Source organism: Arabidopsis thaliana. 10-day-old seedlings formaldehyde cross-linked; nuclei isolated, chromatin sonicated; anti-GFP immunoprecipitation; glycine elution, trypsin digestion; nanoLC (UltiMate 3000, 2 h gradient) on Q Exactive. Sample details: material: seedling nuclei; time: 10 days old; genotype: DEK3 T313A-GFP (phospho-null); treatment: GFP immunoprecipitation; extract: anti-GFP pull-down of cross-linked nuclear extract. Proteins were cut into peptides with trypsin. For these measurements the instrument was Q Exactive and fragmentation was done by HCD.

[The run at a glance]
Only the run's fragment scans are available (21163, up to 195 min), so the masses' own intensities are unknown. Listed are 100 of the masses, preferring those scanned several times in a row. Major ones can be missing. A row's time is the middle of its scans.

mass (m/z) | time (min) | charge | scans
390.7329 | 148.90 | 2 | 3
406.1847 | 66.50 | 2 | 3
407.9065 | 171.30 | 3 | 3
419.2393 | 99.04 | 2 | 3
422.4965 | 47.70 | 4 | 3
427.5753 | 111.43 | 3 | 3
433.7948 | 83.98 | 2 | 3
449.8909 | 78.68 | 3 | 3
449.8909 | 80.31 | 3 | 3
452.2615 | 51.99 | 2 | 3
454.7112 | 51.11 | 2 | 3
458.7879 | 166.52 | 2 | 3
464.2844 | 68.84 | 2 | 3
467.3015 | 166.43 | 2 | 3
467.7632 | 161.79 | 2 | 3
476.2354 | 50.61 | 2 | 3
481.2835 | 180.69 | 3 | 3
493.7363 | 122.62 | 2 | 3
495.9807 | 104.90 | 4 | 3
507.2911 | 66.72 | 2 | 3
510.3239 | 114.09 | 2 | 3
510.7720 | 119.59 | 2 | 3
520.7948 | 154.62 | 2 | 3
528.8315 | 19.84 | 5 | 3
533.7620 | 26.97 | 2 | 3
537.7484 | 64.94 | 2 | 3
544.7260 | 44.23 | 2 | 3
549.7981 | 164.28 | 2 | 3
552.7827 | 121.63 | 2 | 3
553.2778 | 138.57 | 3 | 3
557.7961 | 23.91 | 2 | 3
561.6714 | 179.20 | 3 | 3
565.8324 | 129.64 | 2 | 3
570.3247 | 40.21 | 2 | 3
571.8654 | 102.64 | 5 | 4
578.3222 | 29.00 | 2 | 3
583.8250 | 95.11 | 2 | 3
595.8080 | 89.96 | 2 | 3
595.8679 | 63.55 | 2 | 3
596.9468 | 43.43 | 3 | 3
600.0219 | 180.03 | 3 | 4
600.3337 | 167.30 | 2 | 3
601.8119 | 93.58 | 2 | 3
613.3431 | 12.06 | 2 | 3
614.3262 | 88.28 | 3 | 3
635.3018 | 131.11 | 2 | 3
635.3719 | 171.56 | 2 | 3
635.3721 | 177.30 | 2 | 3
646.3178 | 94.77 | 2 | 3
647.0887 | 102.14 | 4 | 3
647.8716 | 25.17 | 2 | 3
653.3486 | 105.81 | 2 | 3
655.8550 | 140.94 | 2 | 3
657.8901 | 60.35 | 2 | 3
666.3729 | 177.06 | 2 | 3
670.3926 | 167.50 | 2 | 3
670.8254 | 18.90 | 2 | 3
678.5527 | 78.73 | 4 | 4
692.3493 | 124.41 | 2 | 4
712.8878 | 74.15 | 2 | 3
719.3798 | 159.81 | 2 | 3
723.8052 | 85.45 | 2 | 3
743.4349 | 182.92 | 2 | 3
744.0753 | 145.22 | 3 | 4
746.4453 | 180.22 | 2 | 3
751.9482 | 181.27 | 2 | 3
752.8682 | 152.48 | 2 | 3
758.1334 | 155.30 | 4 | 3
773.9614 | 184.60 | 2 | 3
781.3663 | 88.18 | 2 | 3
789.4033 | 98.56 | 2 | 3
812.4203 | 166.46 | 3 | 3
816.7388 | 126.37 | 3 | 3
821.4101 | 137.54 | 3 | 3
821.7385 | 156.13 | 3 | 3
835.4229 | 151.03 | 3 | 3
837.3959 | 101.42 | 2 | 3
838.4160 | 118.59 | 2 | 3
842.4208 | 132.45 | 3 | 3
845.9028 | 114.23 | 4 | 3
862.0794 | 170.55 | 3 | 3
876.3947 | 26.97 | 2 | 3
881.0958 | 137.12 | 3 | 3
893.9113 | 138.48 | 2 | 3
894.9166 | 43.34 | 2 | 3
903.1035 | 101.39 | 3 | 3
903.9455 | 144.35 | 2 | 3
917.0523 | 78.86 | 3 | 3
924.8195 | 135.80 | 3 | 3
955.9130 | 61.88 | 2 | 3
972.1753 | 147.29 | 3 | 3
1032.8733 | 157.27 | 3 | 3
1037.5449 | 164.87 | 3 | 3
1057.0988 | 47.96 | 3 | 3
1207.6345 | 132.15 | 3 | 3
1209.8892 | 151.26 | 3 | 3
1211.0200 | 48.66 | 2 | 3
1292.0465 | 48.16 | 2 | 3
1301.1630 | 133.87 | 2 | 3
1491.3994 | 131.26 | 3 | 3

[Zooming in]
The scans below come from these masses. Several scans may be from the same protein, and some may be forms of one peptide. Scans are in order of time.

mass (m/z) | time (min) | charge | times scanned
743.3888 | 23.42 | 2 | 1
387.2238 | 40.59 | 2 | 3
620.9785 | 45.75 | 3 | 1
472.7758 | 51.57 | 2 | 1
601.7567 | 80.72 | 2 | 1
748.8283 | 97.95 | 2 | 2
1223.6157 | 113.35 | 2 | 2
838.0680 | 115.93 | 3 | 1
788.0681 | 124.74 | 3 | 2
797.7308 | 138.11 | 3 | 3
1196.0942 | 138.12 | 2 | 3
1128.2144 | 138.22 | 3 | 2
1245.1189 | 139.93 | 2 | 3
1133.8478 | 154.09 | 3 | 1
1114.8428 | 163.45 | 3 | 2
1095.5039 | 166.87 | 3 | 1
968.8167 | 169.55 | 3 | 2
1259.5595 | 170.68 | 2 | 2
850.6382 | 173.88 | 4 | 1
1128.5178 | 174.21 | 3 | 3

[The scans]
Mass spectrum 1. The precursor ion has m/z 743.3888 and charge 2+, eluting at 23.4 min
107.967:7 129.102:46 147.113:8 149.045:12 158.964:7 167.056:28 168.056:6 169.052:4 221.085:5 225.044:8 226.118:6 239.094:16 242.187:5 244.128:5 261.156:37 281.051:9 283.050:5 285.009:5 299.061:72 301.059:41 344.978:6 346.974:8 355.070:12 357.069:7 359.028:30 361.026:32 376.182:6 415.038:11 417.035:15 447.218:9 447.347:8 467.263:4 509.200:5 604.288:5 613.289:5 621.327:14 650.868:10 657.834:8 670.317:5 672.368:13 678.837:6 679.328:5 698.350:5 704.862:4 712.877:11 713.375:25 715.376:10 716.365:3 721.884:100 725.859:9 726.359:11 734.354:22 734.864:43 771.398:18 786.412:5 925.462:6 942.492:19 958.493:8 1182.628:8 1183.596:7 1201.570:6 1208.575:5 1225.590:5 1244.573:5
Marked peaks: 147.113 y1 +K; 261.156 y2 +N; 376.182 y3 +D; 447.218 y4 +A; 715.376 y6 +PK[Carbamyl]; 786.412 y7 +A; 1244.573 y11; 679.328 y12++ +L; 242.187 b2 +KL; 771.398 b7; 129.102 y1-H2O; 244.128 y2-NH3; 698.350 y6-NH3; 467.263 b4-H2O; 1208.575 b11-NH3; 734.864 parent-NH3++
Possible sequences:
- KLNESQAPK[Carbamyl]ADNK, 90%

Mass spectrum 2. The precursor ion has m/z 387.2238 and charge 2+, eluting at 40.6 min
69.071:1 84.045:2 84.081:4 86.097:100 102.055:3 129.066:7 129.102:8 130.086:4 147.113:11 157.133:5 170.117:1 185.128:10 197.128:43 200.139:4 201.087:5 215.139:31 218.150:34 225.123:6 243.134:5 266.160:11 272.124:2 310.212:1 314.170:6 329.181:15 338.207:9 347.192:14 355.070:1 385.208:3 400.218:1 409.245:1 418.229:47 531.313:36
Marked peaks: 147.113 y1 +K; 218.150 y2 +A; 347.192 y3 +E; 418.229 y4 +A; 531.313 y5 +L; 266.160 y5++; 243.134 b2 +EI; 129.102 y1-H2O; 130.086 y1-NH3; 200.139 y2-H2O; 329.181 y3-H2O; 400.218 y4-H2O; 225.123 b2-H2O; 338.207 b3-H2O; 409.245 b4-H2O; 102.055 a1; 215.139 a2; 157.133 int(LA-CO); 185.128 int(LA); 201.087 int(AE); 272.124 int(AEA); 314.170 int(LAE); 385.208 int(LAEA); 84.045 E-H2O immonium; 84.081 K-NH3 immonium; 86.097 L/I immonium
Possible sequences:
- EILAEAK, 95%

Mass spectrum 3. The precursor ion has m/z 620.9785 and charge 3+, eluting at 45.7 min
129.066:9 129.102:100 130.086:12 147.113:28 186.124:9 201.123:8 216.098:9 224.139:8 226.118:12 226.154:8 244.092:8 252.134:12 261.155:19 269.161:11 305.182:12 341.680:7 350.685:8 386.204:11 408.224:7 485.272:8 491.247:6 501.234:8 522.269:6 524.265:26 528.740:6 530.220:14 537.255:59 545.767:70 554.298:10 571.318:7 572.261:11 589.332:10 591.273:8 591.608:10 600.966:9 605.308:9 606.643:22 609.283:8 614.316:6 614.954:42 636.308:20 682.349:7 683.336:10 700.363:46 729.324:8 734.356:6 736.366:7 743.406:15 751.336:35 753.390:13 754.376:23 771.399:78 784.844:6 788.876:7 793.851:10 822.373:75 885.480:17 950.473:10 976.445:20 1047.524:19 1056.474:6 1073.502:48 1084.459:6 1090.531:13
Marked peaks: 147.113 y1 +K; 261.155 y2 +N; 408.224 y3 +F; 522.269 y4 +N; 636.308 y5 +N; 751.336 y6 +D; 822.373 y7 +A; 1090.531 y9 +PK[Carbamyl]; 545.767 y9++; 485.272 b4; 700.363 b6 +SQ; 350.685 b6++; 771.399 b7 +A; 386.204 b7++; 129.102 y1-H2O; 130.086 y1-NH3; 976.445 y8-NH3; 1073.502 y9-NH3; 537.255 y9-NH3++; 554.298 b5-H2O; 682.349 b6-H2O; 683.336 b6-NH3; 341.680 b6-H2O++; 753.390 b7-H2O; 754.376 b7-NH3; 743.406 a7; 216.098 int(SQ); 244.092 int(NE); 269.161 int(PK[Carbamyl])
Possible sequences:
- KLNESQAPK[Carbamyl]ADNNFNK, 90%

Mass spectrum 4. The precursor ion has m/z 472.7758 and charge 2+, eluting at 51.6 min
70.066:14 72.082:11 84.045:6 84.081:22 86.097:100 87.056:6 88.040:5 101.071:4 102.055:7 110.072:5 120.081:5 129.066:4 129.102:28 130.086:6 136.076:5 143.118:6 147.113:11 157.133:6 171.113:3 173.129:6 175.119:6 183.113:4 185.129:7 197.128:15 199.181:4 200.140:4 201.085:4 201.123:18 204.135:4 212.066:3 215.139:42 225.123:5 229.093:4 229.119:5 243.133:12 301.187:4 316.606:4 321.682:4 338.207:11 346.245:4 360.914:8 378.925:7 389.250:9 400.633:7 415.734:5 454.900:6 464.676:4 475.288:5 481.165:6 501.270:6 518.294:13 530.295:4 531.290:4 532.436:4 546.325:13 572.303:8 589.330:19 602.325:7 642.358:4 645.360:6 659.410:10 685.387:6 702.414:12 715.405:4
Compared with scan 2, the neutral mass is about 171.10 Da heavier. The peaks in common include that scan's b2 and y1. Moved by the same mass: that scan's y2 to 389.250 (y3 here), y3 to 518.294 (y4 here), y4 to 589.330 (y5 here), y5 to 702.414 (y6 here).
Marked peaks: 147.113 y1 +K; 389.250 y3 +AK[Carbamyl]; 518.294 y4 +E; 589.330 y5 +A; 702.414 y6 +L; 243.133 b2 +EI; 129.102 y1-H2O; 130.086 y1-NH3; 301.187 y2-NH3; 501.270 y4-NH3; 572.303 y5-NH3; 685.387 y6-NH3; 225.123 b2-H2O; 338.207 b3-H2O; 102.055 a1; 215.139 a2; 157.133 int(LA-CO); 185.129 int(LA); 201.085 int(AE); 84.045 E-H2O immonium; 84.081 K-NH3 immonium; 86.097 L/I immonium
Possible sequences:
- EILAEAK[Carbamyl]K, 90%

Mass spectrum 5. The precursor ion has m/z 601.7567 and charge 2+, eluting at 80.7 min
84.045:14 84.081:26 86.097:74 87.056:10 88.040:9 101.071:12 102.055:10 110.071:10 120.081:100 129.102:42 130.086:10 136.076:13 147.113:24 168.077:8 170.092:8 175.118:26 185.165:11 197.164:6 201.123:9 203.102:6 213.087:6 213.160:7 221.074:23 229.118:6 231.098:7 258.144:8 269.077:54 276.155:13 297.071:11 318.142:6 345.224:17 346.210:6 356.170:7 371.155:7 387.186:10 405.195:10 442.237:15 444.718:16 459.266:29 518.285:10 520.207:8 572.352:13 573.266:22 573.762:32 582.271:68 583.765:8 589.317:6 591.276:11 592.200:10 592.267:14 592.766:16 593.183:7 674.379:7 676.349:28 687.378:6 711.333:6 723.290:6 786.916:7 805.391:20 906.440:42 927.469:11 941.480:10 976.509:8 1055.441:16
Marked peaks: 147.113 y1 +K; 276.155 y2 +E; 405.195 y3 +E; 518.285 y4 +I; 589.317 y5 +A; 676.349 y6 +S; 805.391 y7 +E; 906.440 y8 +T; 1055.441 y9 +C[+45.9877]; 297.071 b2 +FC[+45.9877]; 129.102 y1-H2O; 130.086 y1-NH3; 258.144 y2-H2O; 387.186 y3-H2O; 444.718 y8-H2O++; 269.077 a2; 203.102 int(TE-CO); 213.087 int(TE-H2O); 231.098 int(TE); 84.045 E-H2O immonium; 84.081 K-NH3 immonium; 86.097 L/I immonium; 102.055 E immonium; 120.081 F immonium
Possible sequences:
- FC[+45.9877]TESAIEEK, 90%

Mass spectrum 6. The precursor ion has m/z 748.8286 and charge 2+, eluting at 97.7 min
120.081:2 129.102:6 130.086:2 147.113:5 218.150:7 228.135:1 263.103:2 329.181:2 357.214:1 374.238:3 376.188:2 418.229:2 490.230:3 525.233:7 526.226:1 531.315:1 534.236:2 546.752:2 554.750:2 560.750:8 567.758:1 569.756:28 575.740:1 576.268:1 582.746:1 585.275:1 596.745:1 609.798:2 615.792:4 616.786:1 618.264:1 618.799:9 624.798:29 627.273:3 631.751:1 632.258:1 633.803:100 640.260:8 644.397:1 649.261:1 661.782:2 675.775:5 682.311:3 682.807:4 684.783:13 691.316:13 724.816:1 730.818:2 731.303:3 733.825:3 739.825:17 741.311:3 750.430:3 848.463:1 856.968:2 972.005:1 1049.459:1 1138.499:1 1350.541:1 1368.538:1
Marked peaks: nothing assigned
Possible sequences: none found

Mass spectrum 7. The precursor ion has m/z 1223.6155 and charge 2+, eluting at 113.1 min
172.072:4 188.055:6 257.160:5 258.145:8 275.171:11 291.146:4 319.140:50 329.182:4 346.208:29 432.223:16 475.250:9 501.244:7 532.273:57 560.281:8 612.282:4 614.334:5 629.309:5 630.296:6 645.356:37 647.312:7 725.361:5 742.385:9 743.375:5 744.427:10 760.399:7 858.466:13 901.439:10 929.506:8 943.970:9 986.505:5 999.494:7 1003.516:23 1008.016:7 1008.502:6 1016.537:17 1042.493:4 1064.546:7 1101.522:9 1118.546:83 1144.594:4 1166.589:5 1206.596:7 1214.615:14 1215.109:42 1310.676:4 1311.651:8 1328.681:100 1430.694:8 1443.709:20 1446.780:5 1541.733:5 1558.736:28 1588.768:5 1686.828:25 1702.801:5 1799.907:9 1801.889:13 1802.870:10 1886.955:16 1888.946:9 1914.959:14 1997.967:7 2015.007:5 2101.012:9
Marked peaks: 275.171 y2 +QK; 346.208 y3 +A; 475.250 y4 +E; 532.273 y5 +G; 645.356 y6 +L; 744.427 y7 +V; 858.466 y8 +N; 929.506 y9 +A; 1016.537 y10 +S; 1144.594 y11 +Q; 1328.681 y13 +PS; 1443.709 y14 +D; 1558.736 y15 +D; 1686.828 y16 +K; 1799.907 y17 +L; 1886.955 y18 +S; 943.970 y18++; 2015.007 y19 +Q; 1008.016 y19++; 1064.546 y20++ +I; 1166.589 y22++ +GF; 172.072 b2 +NG; 319.140 b3 +F; 432.223 b4 +I; 560.281 b5 +Q; 647.312 b6 +S; 760.399 b7 +L; 1003.516 b9 +KD; 1118.546 b10 +D; 1430.694 b13 +PSQ; 1588.768 b15 +SA; 1702.801 b16 +N; 1801.889 b17 +V; 901.439 b17++; 1914.959 b18 +L; 2101.012 b20 +GE; 257.160 y2-H2O; 258.145 y2-NH3; 329.182 y3-NH3; 1310.676 y13-H2O; 1311.651 y13-NH3; 1997.967 y19-NH3; 629.309 b6-H2O; 742.385 b7-H2O; 743.375 b7-NH3; 1101.522 b10-NH3; 1042.493 b20-NH3++; 291.146 a3; 1214.615 parent-H2O++; 1215.109 parent-NH3++
Possible sequences:
- NGFIQSLKDDPSQSANVLGEAQK, 99%

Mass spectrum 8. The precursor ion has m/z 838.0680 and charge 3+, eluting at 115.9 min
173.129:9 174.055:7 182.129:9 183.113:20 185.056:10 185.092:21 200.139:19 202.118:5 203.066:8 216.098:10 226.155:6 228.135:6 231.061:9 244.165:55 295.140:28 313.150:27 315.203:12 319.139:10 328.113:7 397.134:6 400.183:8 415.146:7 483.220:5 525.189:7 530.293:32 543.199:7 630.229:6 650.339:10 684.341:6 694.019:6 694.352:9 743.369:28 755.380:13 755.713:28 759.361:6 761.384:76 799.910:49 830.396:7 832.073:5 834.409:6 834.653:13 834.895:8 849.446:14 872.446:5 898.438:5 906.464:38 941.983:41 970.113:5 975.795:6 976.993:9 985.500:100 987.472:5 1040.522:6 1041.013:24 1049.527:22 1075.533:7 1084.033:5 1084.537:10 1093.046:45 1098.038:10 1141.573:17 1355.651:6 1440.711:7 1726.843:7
Marked peaks: nothing assigned
Possible sequences: no confident match

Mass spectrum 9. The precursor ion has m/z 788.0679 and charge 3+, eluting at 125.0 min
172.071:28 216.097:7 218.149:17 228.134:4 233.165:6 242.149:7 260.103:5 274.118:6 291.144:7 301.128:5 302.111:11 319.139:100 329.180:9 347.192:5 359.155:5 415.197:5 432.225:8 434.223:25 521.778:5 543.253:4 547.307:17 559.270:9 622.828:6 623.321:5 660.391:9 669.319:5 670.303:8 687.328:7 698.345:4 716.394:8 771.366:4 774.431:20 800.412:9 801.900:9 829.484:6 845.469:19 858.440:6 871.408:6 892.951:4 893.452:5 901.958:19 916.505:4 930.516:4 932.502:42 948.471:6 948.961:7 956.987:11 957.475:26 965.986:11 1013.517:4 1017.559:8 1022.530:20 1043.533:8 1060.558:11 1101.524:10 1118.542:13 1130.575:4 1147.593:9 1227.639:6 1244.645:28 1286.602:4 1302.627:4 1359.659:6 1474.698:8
Marked peaks: 218.149 y2 +AK; 845.469 y8; 932.502 y9 +S; 1060.558 y10 +Q; 1147.593 y11 +S; 1244.645 y12 +P; 622.828 y12++; 1359.659 y13 +D; 1474.698 y14 +D; 801.900 y15++ +K; 858.440 y16++ +L; 901.958 y17++ +S; 965.986 y18++ +Q; 1022.530 y19++ +I; 172.071 b2 +NG; 319.139 b3 +F; 432.225 b4 +I; 1118.542 b10; 1302.627 b12 +PS; 1043.533 y10-NH3; 521.778 y10-H2O++; 1130.575 y11-NH3; 892.951 y17-H2O++; 893.452 y17-NH3++; 956.987 y18-H2O++; 957.475 y18-NH3++; 1013.517 y19-H2O++; 301.128 b3-H2O; 302.111 b3-NH3; 415.197 b4-NH3; 543.253 b5-NH3; 1101.524 b10-NH3; 291.144 a3; 216.097 int(QS); 242.149 int(IQ); 329.180 int(IQS); 359.155 int(KDD)
Possible sequences:
- NGFIQSLKDDPSQSTNVLGE[Methyl]AK, 30%

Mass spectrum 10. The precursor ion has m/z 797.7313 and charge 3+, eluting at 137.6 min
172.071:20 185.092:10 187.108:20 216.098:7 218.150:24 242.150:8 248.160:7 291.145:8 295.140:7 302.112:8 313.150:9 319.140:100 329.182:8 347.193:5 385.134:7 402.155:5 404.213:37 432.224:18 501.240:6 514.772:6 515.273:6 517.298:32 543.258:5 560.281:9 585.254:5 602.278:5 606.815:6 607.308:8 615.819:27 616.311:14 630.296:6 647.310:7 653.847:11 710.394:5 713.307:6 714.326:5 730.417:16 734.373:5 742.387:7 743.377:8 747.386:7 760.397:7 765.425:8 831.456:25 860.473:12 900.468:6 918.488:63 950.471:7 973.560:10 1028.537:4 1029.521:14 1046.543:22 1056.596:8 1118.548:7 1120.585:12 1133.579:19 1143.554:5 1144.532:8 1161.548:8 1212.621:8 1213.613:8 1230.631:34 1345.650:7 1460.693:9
Marked peaks: 218.150 y2 +AK; 347.193 y3 +E; 404.213 y4 +G; 517.298 y5 +L; 831.456 y8 +TNV; 918.488 y9 +S; 1133.579 y11 +SQ; 1230.631 y12 +P; 615.819 y12++; 1460.693 y14 +DD; 172.071 b2 +NG; 319.140 b3 +F; 432.224 b4 +I; 560.281 b5 +Q; 647.310 b6 +S; 760.397 b7 +L; 1161.548 b10 +K[Carbamyl]DD; 329.182 y3-H2O; 1028.537 y10-H2O; 1029.521 y10-NH3; 1212.621 y12-H2O; 1213.613 y12-NH3; 606.815 y12-H2O++; 607.308 y12-NH3++; 302.112 b3-NH3; 543.258 b5-NH3; 742.387 b7-H2O; 743.377 b7-NH3; 1144.532 b10-NH3; 291.145 a3; 185.092 int(PS); 216.098 int(QS); 242.150 int(IQ); 295.140 int(PSQ-H2O); 313.150 int(PSQ)
Possible sequences:
- NGFIQSLK[Carbamyl]DDPSQSTNVLGEAK, 90%

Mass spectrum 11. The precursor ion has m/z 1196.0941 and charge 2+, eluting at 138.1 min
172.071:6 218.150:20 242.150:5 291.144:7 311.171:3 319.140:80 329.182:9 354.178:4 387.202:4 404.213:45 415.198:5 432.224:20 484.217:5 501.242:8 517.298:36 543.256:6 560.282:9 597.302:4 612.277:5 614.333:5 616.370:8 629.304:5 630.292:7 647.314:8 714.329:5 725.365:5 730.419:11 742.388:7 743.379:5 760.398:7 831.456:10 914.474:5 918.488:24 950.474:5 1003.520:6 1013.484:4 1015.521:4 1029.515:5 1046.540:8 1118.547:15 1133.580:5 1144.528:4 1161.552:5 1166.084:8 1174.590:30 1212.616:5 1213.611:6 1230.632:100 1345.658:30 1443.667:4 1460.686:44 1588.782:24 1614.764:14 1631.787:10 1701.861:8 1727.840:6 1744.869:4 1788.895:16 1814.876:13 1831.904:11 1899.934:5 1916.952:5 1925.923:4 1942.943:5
The same neutral mass as scan 10, in a different charge state. Shared peaks include that scan's y2, y4, y5, y8, y9, y11, y12 and y14.
Marked peaks: 218.150 y2 +AK; 404.213 y4 +GE; 517.298 y5 +L; 616.370 y6 +V; 831.456 y8 +TN; 918.488 y9 +S; 1133.580 y11 +SQ; 1230.632 y12 +P; 1460.686 y14 +DD; 1631.787 y15 +K[Carbamyl]; 1744.869 y16 +L; 1831.904 y17 +S; 172.071 b2 +NG; 319.140 b3 +F; 432.224 b4 +I; 560.282 b5 +Q; 647.314 b6 +S; 760.398 b7 +L; 1161.552 b10 +K[Carbamyl]DD; 329.182 y3-H2O; 1212.616 y12-H2O; 1213.611 y12-NH3; 1443.667 y14-NH3; 1614.764 y15-NH3; 1727.840 y16-NH3; 1814.876 y17-NH3; 1942.943 y18-NH3; 415.198 b4-NH3; 543.256 b5-NH3; 629.304 b6-H2O; 630.292 b6-NH3; 742.388 b7-H2O; 914.474 b8-NH3; 1144.528 b10-NH3; 291.144 a3; 242.150 int(IQ)
Possible sequences:
- NGFIQSLK[Carbamyl]DDPSQSTNVLGEAK, 90%

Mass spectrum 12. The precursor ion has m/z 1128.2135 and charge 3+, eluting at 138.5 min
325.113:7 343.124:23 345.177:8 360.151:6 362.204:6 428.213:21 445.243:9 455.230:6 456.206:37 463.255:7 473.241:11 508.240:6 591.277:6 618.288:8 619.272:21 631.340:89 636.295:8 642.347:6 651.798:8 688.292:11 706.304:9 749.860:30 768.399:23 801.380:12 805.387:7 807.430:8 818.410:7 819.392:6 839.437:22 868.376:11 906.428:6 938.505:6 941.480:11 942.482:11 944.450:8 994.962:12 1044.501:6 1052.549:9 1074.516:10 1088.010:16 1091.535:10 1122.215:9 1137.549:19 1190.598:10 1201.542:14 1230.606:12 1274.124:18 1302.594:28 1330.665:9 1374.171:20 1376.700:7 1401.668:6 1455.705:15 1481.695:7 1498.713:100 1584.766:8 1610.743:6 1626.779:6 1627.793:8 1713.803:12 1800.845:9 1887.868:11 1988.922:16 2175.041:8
Marked peaks: 362.204 y3 +NTK; 463.255 y4 +T; 631.340 y6 +PA; 768.399 y7 +H; 839.437 y8 +A; 938.505 y9 +V; 1052.549 y10 +N; 1201.542 y11 +C[+45.9877]; 1302.594 y12 +T; 651.798 y12++; 1401.668 y13 +V; 1498.713 y14 +P; 749.860 y14++; 1626.779 y15 +Q; 1713.803 y16 +S; 1800.845 y17 +S; 1887.868 y18 +S; 944.450 y18++; 1988.922 y19 +T; 994.962 y19++; 1044.501 y20++ +V; 2175.041 y21 +S; 1088.010 y21++; 1137.549 y22++ +V; 1230.606 y24++ +SV; 1274.124 y25++ +S; 1330.665 y26++ +L; 1374.171 y27++ +S; 1455.705 y28++ +Y; 1627.793 y32++; 360.151 b4; 473.241 b5 +L; 636.295 b6 +Y; 345.177 y3-NH3; 445.243 y4-H2O; 1481.695 y14-NH3; 805.387 y15-NH3++; 343.124 b4-NH3; 455.230 b5-H2O; 456.206 b5-NH3; 618.288 b6-H2O; 619.272 b6-NH3; 706.304 b7-NH3; 818.410 b8-H2O; 819.392 b8-NH3; 906.428 b9-NH3; 1091.535 b11-H2O; 1190.598 b12-H2O; 1376.700 b14-H2O; 1122.215 parent-H2O+++
Possible sequences:
- QSSGLYSLSSVVSVTSSSQPVTC[+45.9877]NVAHPATNTK, 90%

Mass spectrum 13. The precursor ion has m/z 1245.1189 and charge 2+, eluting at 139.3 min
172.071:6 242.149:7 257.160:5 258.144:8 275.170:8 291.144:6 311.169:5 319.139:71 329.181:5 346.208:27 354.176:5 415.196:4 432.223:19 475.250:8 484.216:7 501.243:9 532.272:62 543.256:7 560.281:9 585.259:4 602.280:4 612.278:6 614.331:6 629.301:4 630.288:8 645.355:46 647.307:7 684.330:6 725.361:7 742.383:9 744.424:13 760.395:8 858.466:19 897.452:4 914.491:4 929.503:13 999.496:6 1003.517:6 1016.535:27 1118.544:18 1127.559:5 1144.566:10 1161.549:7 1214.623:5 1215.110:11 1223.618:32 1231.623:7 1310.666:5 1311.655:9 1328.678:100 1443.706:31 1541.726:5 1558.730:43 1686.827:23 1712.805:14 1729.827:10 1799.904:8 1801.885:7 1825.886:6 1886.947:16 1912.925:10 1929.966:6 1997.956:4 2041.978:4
Relative to scan 7, the neutral mass is about 43.01 Da heavier. Shared peaks include that scan's y6, y7, y8, y9, y10, y13, y14 and y15. Moved by the same mass: that scan's b10 to 1161.549, y16 to 1729.827.
Marked peaks: 275.170 y2 +QK; 346.208 y3 +A; 475.250 y4 +E; 532.272 y5 +G; 645.355 y6 +L; 744.424 y7 +V; 858.466 y8 +N; 929.503 y9 +A; 1016.535 y10 +S; 1231.623 y12 +SQ; 1328.678 y13 +P; 1443.706 y14 +D; 1558.730 y15 +D; 1729.827 y16 +K[Carbamyl]; 172.071 b2 +NG; 319.139 b3 +F; 432.223 b4 +I; 560.281 b5 +Q; 647.307 b6 +S; 760.395 b7 +L; 1161.549 b10 +K[Carbamyl]DD; 257.160 y2-H2O; 258.144 y2-NH3; 329.181 y3-NH3; 1127.559 y11-NH3; 1310.666 y13-H2O; 1311.655 y13-NH3; 1712.805 y16-NH3; 1825.886 y17-NH3; 1912.925 y18-NH3; 415.196 b4-NH3; 543.256 b5-NH3; 629.301 b6-H2O; 630.288 b6-NH3; 742.383 b7-H2O; 1997.956 b19-NH3; 291.144 a3; 242.149 int(IQ); 585.259 int(PSQSAN)
Possible sequences:
- NGFIQSLK[Carbamyl]DDPSQSANVLGEAQK, 90%

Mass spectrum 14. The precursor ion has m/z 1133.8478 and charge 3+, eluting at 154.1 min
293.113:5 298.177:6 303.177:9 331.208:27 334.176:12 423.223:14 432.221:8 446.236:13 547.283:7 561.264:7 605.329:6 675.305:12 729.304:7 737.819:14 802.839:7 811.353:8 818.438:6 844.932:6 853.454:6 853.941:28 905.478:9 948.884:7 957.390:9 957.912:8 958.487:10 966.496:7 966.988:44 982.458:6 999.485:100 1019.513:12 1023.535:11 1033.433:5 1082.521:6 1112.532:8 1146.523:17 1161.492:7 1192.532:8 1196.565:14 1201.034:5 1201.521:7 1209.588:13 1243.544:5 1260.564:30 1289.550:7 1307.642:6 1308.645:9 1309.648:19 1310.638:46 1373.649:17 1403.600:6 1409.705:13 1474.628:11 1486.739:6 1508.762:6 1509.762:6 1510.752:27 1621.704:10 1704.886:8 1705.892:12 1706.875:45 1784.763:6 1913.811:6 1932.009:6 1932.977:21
Marked peaks: nothing assigned
Possible sequences: no confident match

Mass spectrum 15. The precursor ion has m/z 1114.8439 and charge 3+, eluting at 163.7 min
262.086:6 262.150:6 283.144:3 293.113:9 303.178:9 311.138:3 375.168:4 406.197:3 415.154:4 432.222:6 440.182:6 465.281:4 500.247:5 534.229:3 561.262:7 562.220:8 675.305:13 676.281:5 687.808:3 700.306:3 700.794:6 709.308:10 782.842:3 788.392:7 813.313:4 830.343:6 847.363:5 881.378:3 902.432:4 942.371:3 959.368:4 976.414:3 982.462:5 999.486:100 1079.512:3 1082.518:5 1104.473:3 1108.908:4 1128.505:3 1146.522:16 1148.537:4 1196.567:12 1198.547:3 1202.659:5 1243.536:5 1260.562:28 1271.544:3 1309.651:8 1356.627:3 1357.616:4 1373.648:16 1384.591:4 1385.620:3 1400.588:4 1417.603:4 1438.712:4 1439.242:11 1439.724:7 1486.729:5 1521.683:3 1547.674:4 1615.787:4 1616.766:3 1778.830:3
Marked peaks: 303.178 y2 +QR; 432.222 y3 +E; 561.262 y4 +E; 675.305 y5 +N; 788.392 y6 +L; 902.432 y7 +N; 999.486 y8 +P; 500.247 y8++; 1146.522 y9 +M[Oxidation]; 1260.562 y10 +N; 1373.648 y11 +L; 1486.729 y12 +I; 1615.787 y13 +E; 1778.830 y14 +Y; 1521.683 y24++; 415.154 b4; 562.220 b5 +F; 847.363 b7 +NK[Carbamyl]; 976.414 b8 +E; 1104.473 b9 +Q; 1417.603 b12 +QNA; 709.308 b12++; 782.842 b13++ +F; 982.462 y8-NH3; 1082.518 y9-CH4SO; 1128.505 y9-H2O; 1196.567 y10-CH4SO; 1243.536 y10-NH3; 1309.651 y11-CH4SO; 1356.627 y11-NH3; 830.343 b7-NH3; 1400.588 b12-NH3; 700.306 b12-H2O++; 700.794 b12-NH3++; 534.229 a5; 262.086 int(NM[Oxidation]); 283.144 int(FY-CO); 293.113 int(YE); 311.138 int(FY); 375.168 int(LNM[Oxidation]); 406.197 int(YEI); 440.182 int(FYE)
Possible sequences:
- ADNNFNK[Carbamyl]EQQNAFYEILNM[Oxidation]PNLNEEQR, 90%

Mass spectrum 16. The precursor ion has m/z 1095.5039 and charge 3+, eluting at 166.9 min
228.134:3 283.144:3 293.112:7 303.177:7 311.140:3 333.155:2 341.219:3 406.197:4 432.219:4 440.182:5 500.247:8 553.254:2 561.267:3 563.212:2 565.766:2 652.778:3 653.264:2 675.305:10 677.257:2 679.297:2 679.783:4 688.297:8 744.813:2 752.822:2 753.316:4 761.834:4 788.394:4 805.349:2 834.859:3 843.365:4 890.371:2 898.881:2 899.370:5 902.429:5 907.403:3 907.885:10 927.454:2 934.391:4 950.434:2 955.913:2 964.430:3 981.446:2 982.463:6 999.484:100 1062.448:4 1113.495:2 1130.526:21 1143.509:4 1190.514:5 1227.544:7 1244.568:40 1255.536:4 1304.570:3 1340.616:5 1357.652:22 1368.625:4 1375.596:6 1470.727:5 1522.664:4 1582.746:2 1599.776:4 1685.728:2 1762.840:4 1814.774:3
Marked peaks: 303.177 y2 +QR; 432.219 y3 +E; 561.267 y4 +E; 675.305 y5 +N; 788.394 y6 +L; 902.429 y7 +N; 999.484 y8 +P; 500.247 y8++; 1130.526 y9 +M; 565.766 y9++; 1244.568 y10 +N; 1357.652 y11 +L; 1470.727 y12 +I; 1599.776 y13 +E; 1762.840 y14 +Y; 563.212 b5; 677.257 b6 +N; 805.349 b7 +K; 934.391 b8 +E; 1062.448 b9 +Q; 1190.514 b10 +Q; 652.778 b11++ +N; 1375.596 b12 +A; 688.297 b12++; 1522.664 b13 +F; 761.834 b13++; 1685.728 b14 +Y; 843.365 b14++; 1814.774 b15 +E; 907.885 b15++; 964.430 b16++ +I; 1143.509 b19++ +LNM; 982.463 y8-NH3; 1113.495 y9-NH3; 1227.544 y10-NH3; 1340.616 y11-NH3; 1582.746 y13-NH3; 679.297 b12-H2O++; 679.783 b12-NH3++; 752.822 b13-H2O++; 753.316 b13-NH3++; 834.859 b14-NH3++; 898.881 b15-H2O++; 899.370 b15-NH3++; 955.913 b16-NH3++; 228.134 int(LN); 283.144 int(FY-CO); 293.112 int(YE); 311.140 int(FY); 333.155 int(NAF); 341.219 int(ILN); 406.197 int(YEI); 440.182 int(FYE)
Possible sequences:
- ADN[Deamidated]NFNKEQQNAFYEILNMPNLNEEQR, 45%
- ADNN[Deamidated]FNKEQQNAFYEILNMPNLNEEQR, 45%
Too few site-determining ions to place the modification firmly.

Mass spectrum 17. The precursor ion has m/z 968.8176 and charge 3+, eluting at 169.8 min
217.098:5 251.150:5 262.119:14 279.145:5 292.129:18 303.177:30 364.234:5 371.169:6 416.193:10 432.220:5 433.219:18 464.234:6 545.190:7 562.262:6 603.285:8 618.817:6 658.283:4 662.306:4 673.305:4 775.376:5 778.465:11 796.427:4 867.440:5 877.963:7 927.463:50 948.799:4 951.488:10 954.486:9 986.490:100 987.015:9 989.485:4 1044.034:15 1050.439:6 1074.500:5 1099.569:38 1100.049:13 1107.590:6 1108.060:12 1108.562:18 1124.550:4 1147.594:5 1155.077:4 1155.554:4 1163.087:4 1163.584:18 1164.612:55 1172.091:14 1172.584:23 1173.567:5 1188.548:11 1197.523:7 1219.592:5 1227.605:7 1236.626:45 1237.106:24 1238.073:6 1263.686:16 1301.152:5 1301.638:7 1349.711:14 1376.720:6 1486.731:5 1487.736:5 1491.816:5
Marked peaks: 303.177 y2 +QR; 432.220 y3 +E; 662.306 y5 +TE; 986.490 y8 +PNL; 1099.569 y9 +L; 1236.626 y10 +H; 618.817 y10++; 1349.711 y11 +L; 796.427 y13++ +EI; 877.963 y14++ +Y; 951.488 y15++ +F; 987.015 y16++ +A; 1044.034 y17++ +N; 1108.060 y18++ +Q; 1172.091 y19++ +Q; 262.119 b2 +FN; 433.219 b3 +K[Carbamyl]; 562.262 b4 +E; 1172.584 b19++; 1237.106 b20++ +E; 1301.638 b21++ +E; 1219.592 y10-NH3; 1163.087 y19-H2O++; 1227.605 y20-H2O++; 416.193 b3-NH3; 673.305 b5-NH3; 1163.584 b19-H2O++; 251.150 int(LH); 364.234 int(ILH); 371.169 int(QQN); 1108.562 y18++ isotope
Possible sequences:
- FNK[Carbamyl]EQQNAFYEILHLPNLTEEQR, 90%

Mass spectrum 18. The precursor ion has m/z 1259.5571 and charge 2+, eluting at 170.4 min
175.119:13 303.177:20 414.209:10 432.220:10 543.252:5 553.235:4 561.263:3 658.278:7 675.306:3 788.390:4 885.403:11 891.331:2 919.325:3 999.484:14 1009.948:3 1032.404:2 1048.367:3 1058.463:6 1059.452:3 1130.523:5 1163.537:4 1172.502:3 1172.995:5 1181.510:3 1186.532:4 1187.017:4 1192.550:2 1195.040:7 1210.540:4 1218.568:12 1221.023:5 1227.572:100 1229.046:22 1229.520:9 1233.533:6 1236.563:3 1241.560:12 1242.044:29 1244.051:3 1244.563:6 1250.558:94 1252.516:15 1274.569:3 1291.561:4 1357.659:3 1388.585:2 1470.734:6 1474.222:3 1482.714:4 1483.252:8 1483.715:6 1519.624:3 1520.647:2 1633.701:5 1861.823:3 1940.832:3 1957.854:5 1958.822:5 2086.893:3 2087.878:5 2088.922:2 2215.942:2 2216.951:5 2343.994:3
Compared with scan 15, the neutral mass is about 824.41 Da lighter. Shared peaks include scan 15's y2, y3, y4, y5, y6 and y8.
Marked peaks: 175.119 y1 +R; 303.177 y2 +Q; 432.220 y3 +E; 561.263 y4 +E; 675.306 y5 +N; 788.390 y6 +L; 999.484 y8 +PN; 1130.523 y9 +M; 1244.563 y10 +N; 1357.659 y11 +L; 1470.734 y12 +I; 1009.948 y16++; 1195.040 y19++ +QQN; 1048.367 b8; 1388.585 b11 +ILN; 1519.624 b12 +M; 1957.854 b16; 2086.893 b17 +E; 2215.942 b18 +E; 2343.994 b19 +Q; 414.209 y3-H2O; 543.252 y4-H2O; 658.278 y5-NH3; 885.403 y7-NH3; 1058.463 y17-NH3++; 1186.532 y19-NH3++; 553.235 b5-H2O; 1940.832 b16-NH3; 1250.558 parent-H2O++; 2216.951 b18 isotope
Possible sequences:
- EQQNAFYEILNMPNLNEEQR + a potassium ion in place of a proton (+37.956 Da) (site open), 90%

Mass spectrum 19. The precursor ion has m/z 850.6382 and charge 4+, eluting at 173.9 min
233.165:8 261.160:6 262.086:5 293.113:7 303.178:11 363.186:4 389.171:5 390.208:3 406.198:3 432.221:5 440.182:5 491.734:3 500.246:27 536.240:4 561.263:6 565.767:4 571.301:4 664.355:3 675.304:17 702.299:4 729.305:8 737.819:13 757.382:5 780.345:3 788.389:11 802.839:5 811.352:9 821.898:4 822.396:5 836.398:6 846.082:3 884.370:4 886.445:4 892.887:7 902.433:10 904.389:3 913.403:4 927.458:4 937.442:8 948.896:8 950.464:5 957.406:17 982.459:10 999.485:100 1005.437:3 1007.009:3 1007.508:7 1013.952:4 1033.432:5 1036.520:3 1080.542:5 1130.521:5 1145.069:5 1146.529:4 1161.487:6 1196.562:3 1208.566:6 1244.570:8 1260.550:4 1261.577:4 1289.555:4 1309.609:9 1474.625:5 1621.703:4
Marked peaks: nothing assigned
Possible sequences: not identified

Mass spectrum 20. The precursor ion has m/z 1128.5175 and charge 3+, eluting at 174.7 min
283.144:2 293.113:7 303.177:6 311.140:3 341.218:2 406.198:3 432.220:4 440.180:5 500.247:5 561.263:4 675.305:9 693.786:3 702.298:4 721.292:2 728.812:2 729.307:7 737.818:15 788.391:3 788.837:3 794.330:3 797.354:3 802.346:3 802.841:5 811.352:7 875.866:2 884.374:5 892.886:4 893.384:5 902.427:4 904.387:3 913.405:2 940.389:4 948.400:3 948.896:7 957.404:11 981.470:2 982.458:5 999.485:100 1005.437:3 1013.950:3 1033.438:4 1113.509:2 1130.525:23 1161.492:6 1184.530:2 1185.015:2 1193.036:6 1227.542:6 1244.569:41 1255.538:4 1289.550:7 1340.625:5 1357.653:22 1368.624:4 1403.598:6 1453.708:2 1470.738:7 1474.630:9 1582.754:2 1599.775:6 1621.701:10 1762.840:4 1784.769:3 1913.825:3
Marked peaks: nothing assigned
Possible sequences: no confident match

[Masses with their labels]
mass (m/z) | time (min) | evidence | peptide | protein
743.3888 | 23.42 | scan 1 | KLNESQAPK[Carbamyl]ADNK | spa of Staphylococcus aureus, a contaminant
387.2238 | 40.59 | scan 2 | EILAEAK | spa of Staphylococcus aureus (or a close relative), a contaminant
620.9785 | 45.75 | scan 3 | KLNESQAPK[Carbamyl]ADNNFNK | spa of Staphylococcus aureus, a contaminant
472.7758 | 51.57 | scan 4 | EILAEAK[Carbamyl]K | spa of Staphylococcus aureus, a contaminant
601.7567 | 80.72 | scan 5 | FC[+45.9877]TESAIEEK | CHR11
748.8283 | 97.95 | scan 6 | unassigned | -
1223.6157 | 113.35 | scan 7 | NGFIQSLKDDPSQSANVLGEAQK | spa of Staphylococcus aureus, a contaminant
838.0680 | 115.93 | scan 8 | unassigned | -
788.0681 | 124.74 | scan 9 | NGFIQSLKDDPSQSTNVLGE[Methyl]AK (only a guess) | spa of Staphylococcus aureus, a contaminant, if the peptide is right
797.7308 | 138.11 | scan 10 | NGFIQSLK[Carbamyl]DDPSQSTNVLGEAK | spa of Staphylococcus aureus, a contaminant
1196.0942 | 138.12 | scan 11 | NGFIQSLK[Carbamyl]DDPSQSTNVLGEAK | spa of Staphylococcus aureus, a contaminant
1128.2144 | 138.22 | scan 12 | QSSGLYSLSSVVSVTSSSQPVTC[+45.9877]NVAHPATNTK | -
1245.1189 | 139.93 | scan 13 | NGFIQSLK[Carbamyl]DDPSQSANVLGEAQK | spa of Staphylococcus aureus, a contaminant
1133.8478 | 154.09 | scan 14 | unassigned | -
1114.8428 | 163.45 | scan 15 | ADNNFNK[Carbamyl]EQQNAFYEILNM[Oxidation]PNLNEEQR | spa of Staphylococcus aureus, a contaminant
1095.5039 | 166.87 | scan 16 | ADN[Deamidated]NFNKEQQNAFYEILNMPNLNEEQR (site uncertain) | spa of Staphylococcus aureus, a contaminant
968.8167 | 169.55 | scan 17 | FNK[Carbamyl]EQQNAFYEILHLPNLTEEQR | spa of Staphylococcus aureus, a contaminant
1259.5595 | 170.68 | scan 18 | EQQNAFYEILNMPNLNEEQR and a potassium ion in place of a proton (+37.956 Da), position not fixed by the fragments | spa of Staphylococcus aureus, a contaminant
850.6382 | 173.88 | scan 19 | unassigned | -
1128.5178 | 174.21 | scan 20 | unassigned | -

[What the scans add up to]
- Scans 1, 2, 3, 4, 7, 10, 11, 13, 15, 16, 17 and 18: 9 peptides of Immunoglobulin G-binding protein A (spa, P38507, Staphylococcus aureus), a common contaminant. These scans cover residues 62-84, 123-180, 203-215, 274-296 and 312-319 of its 508 residues. 1 of the peptides could also come from a close relative. Scan 9 may belong here too.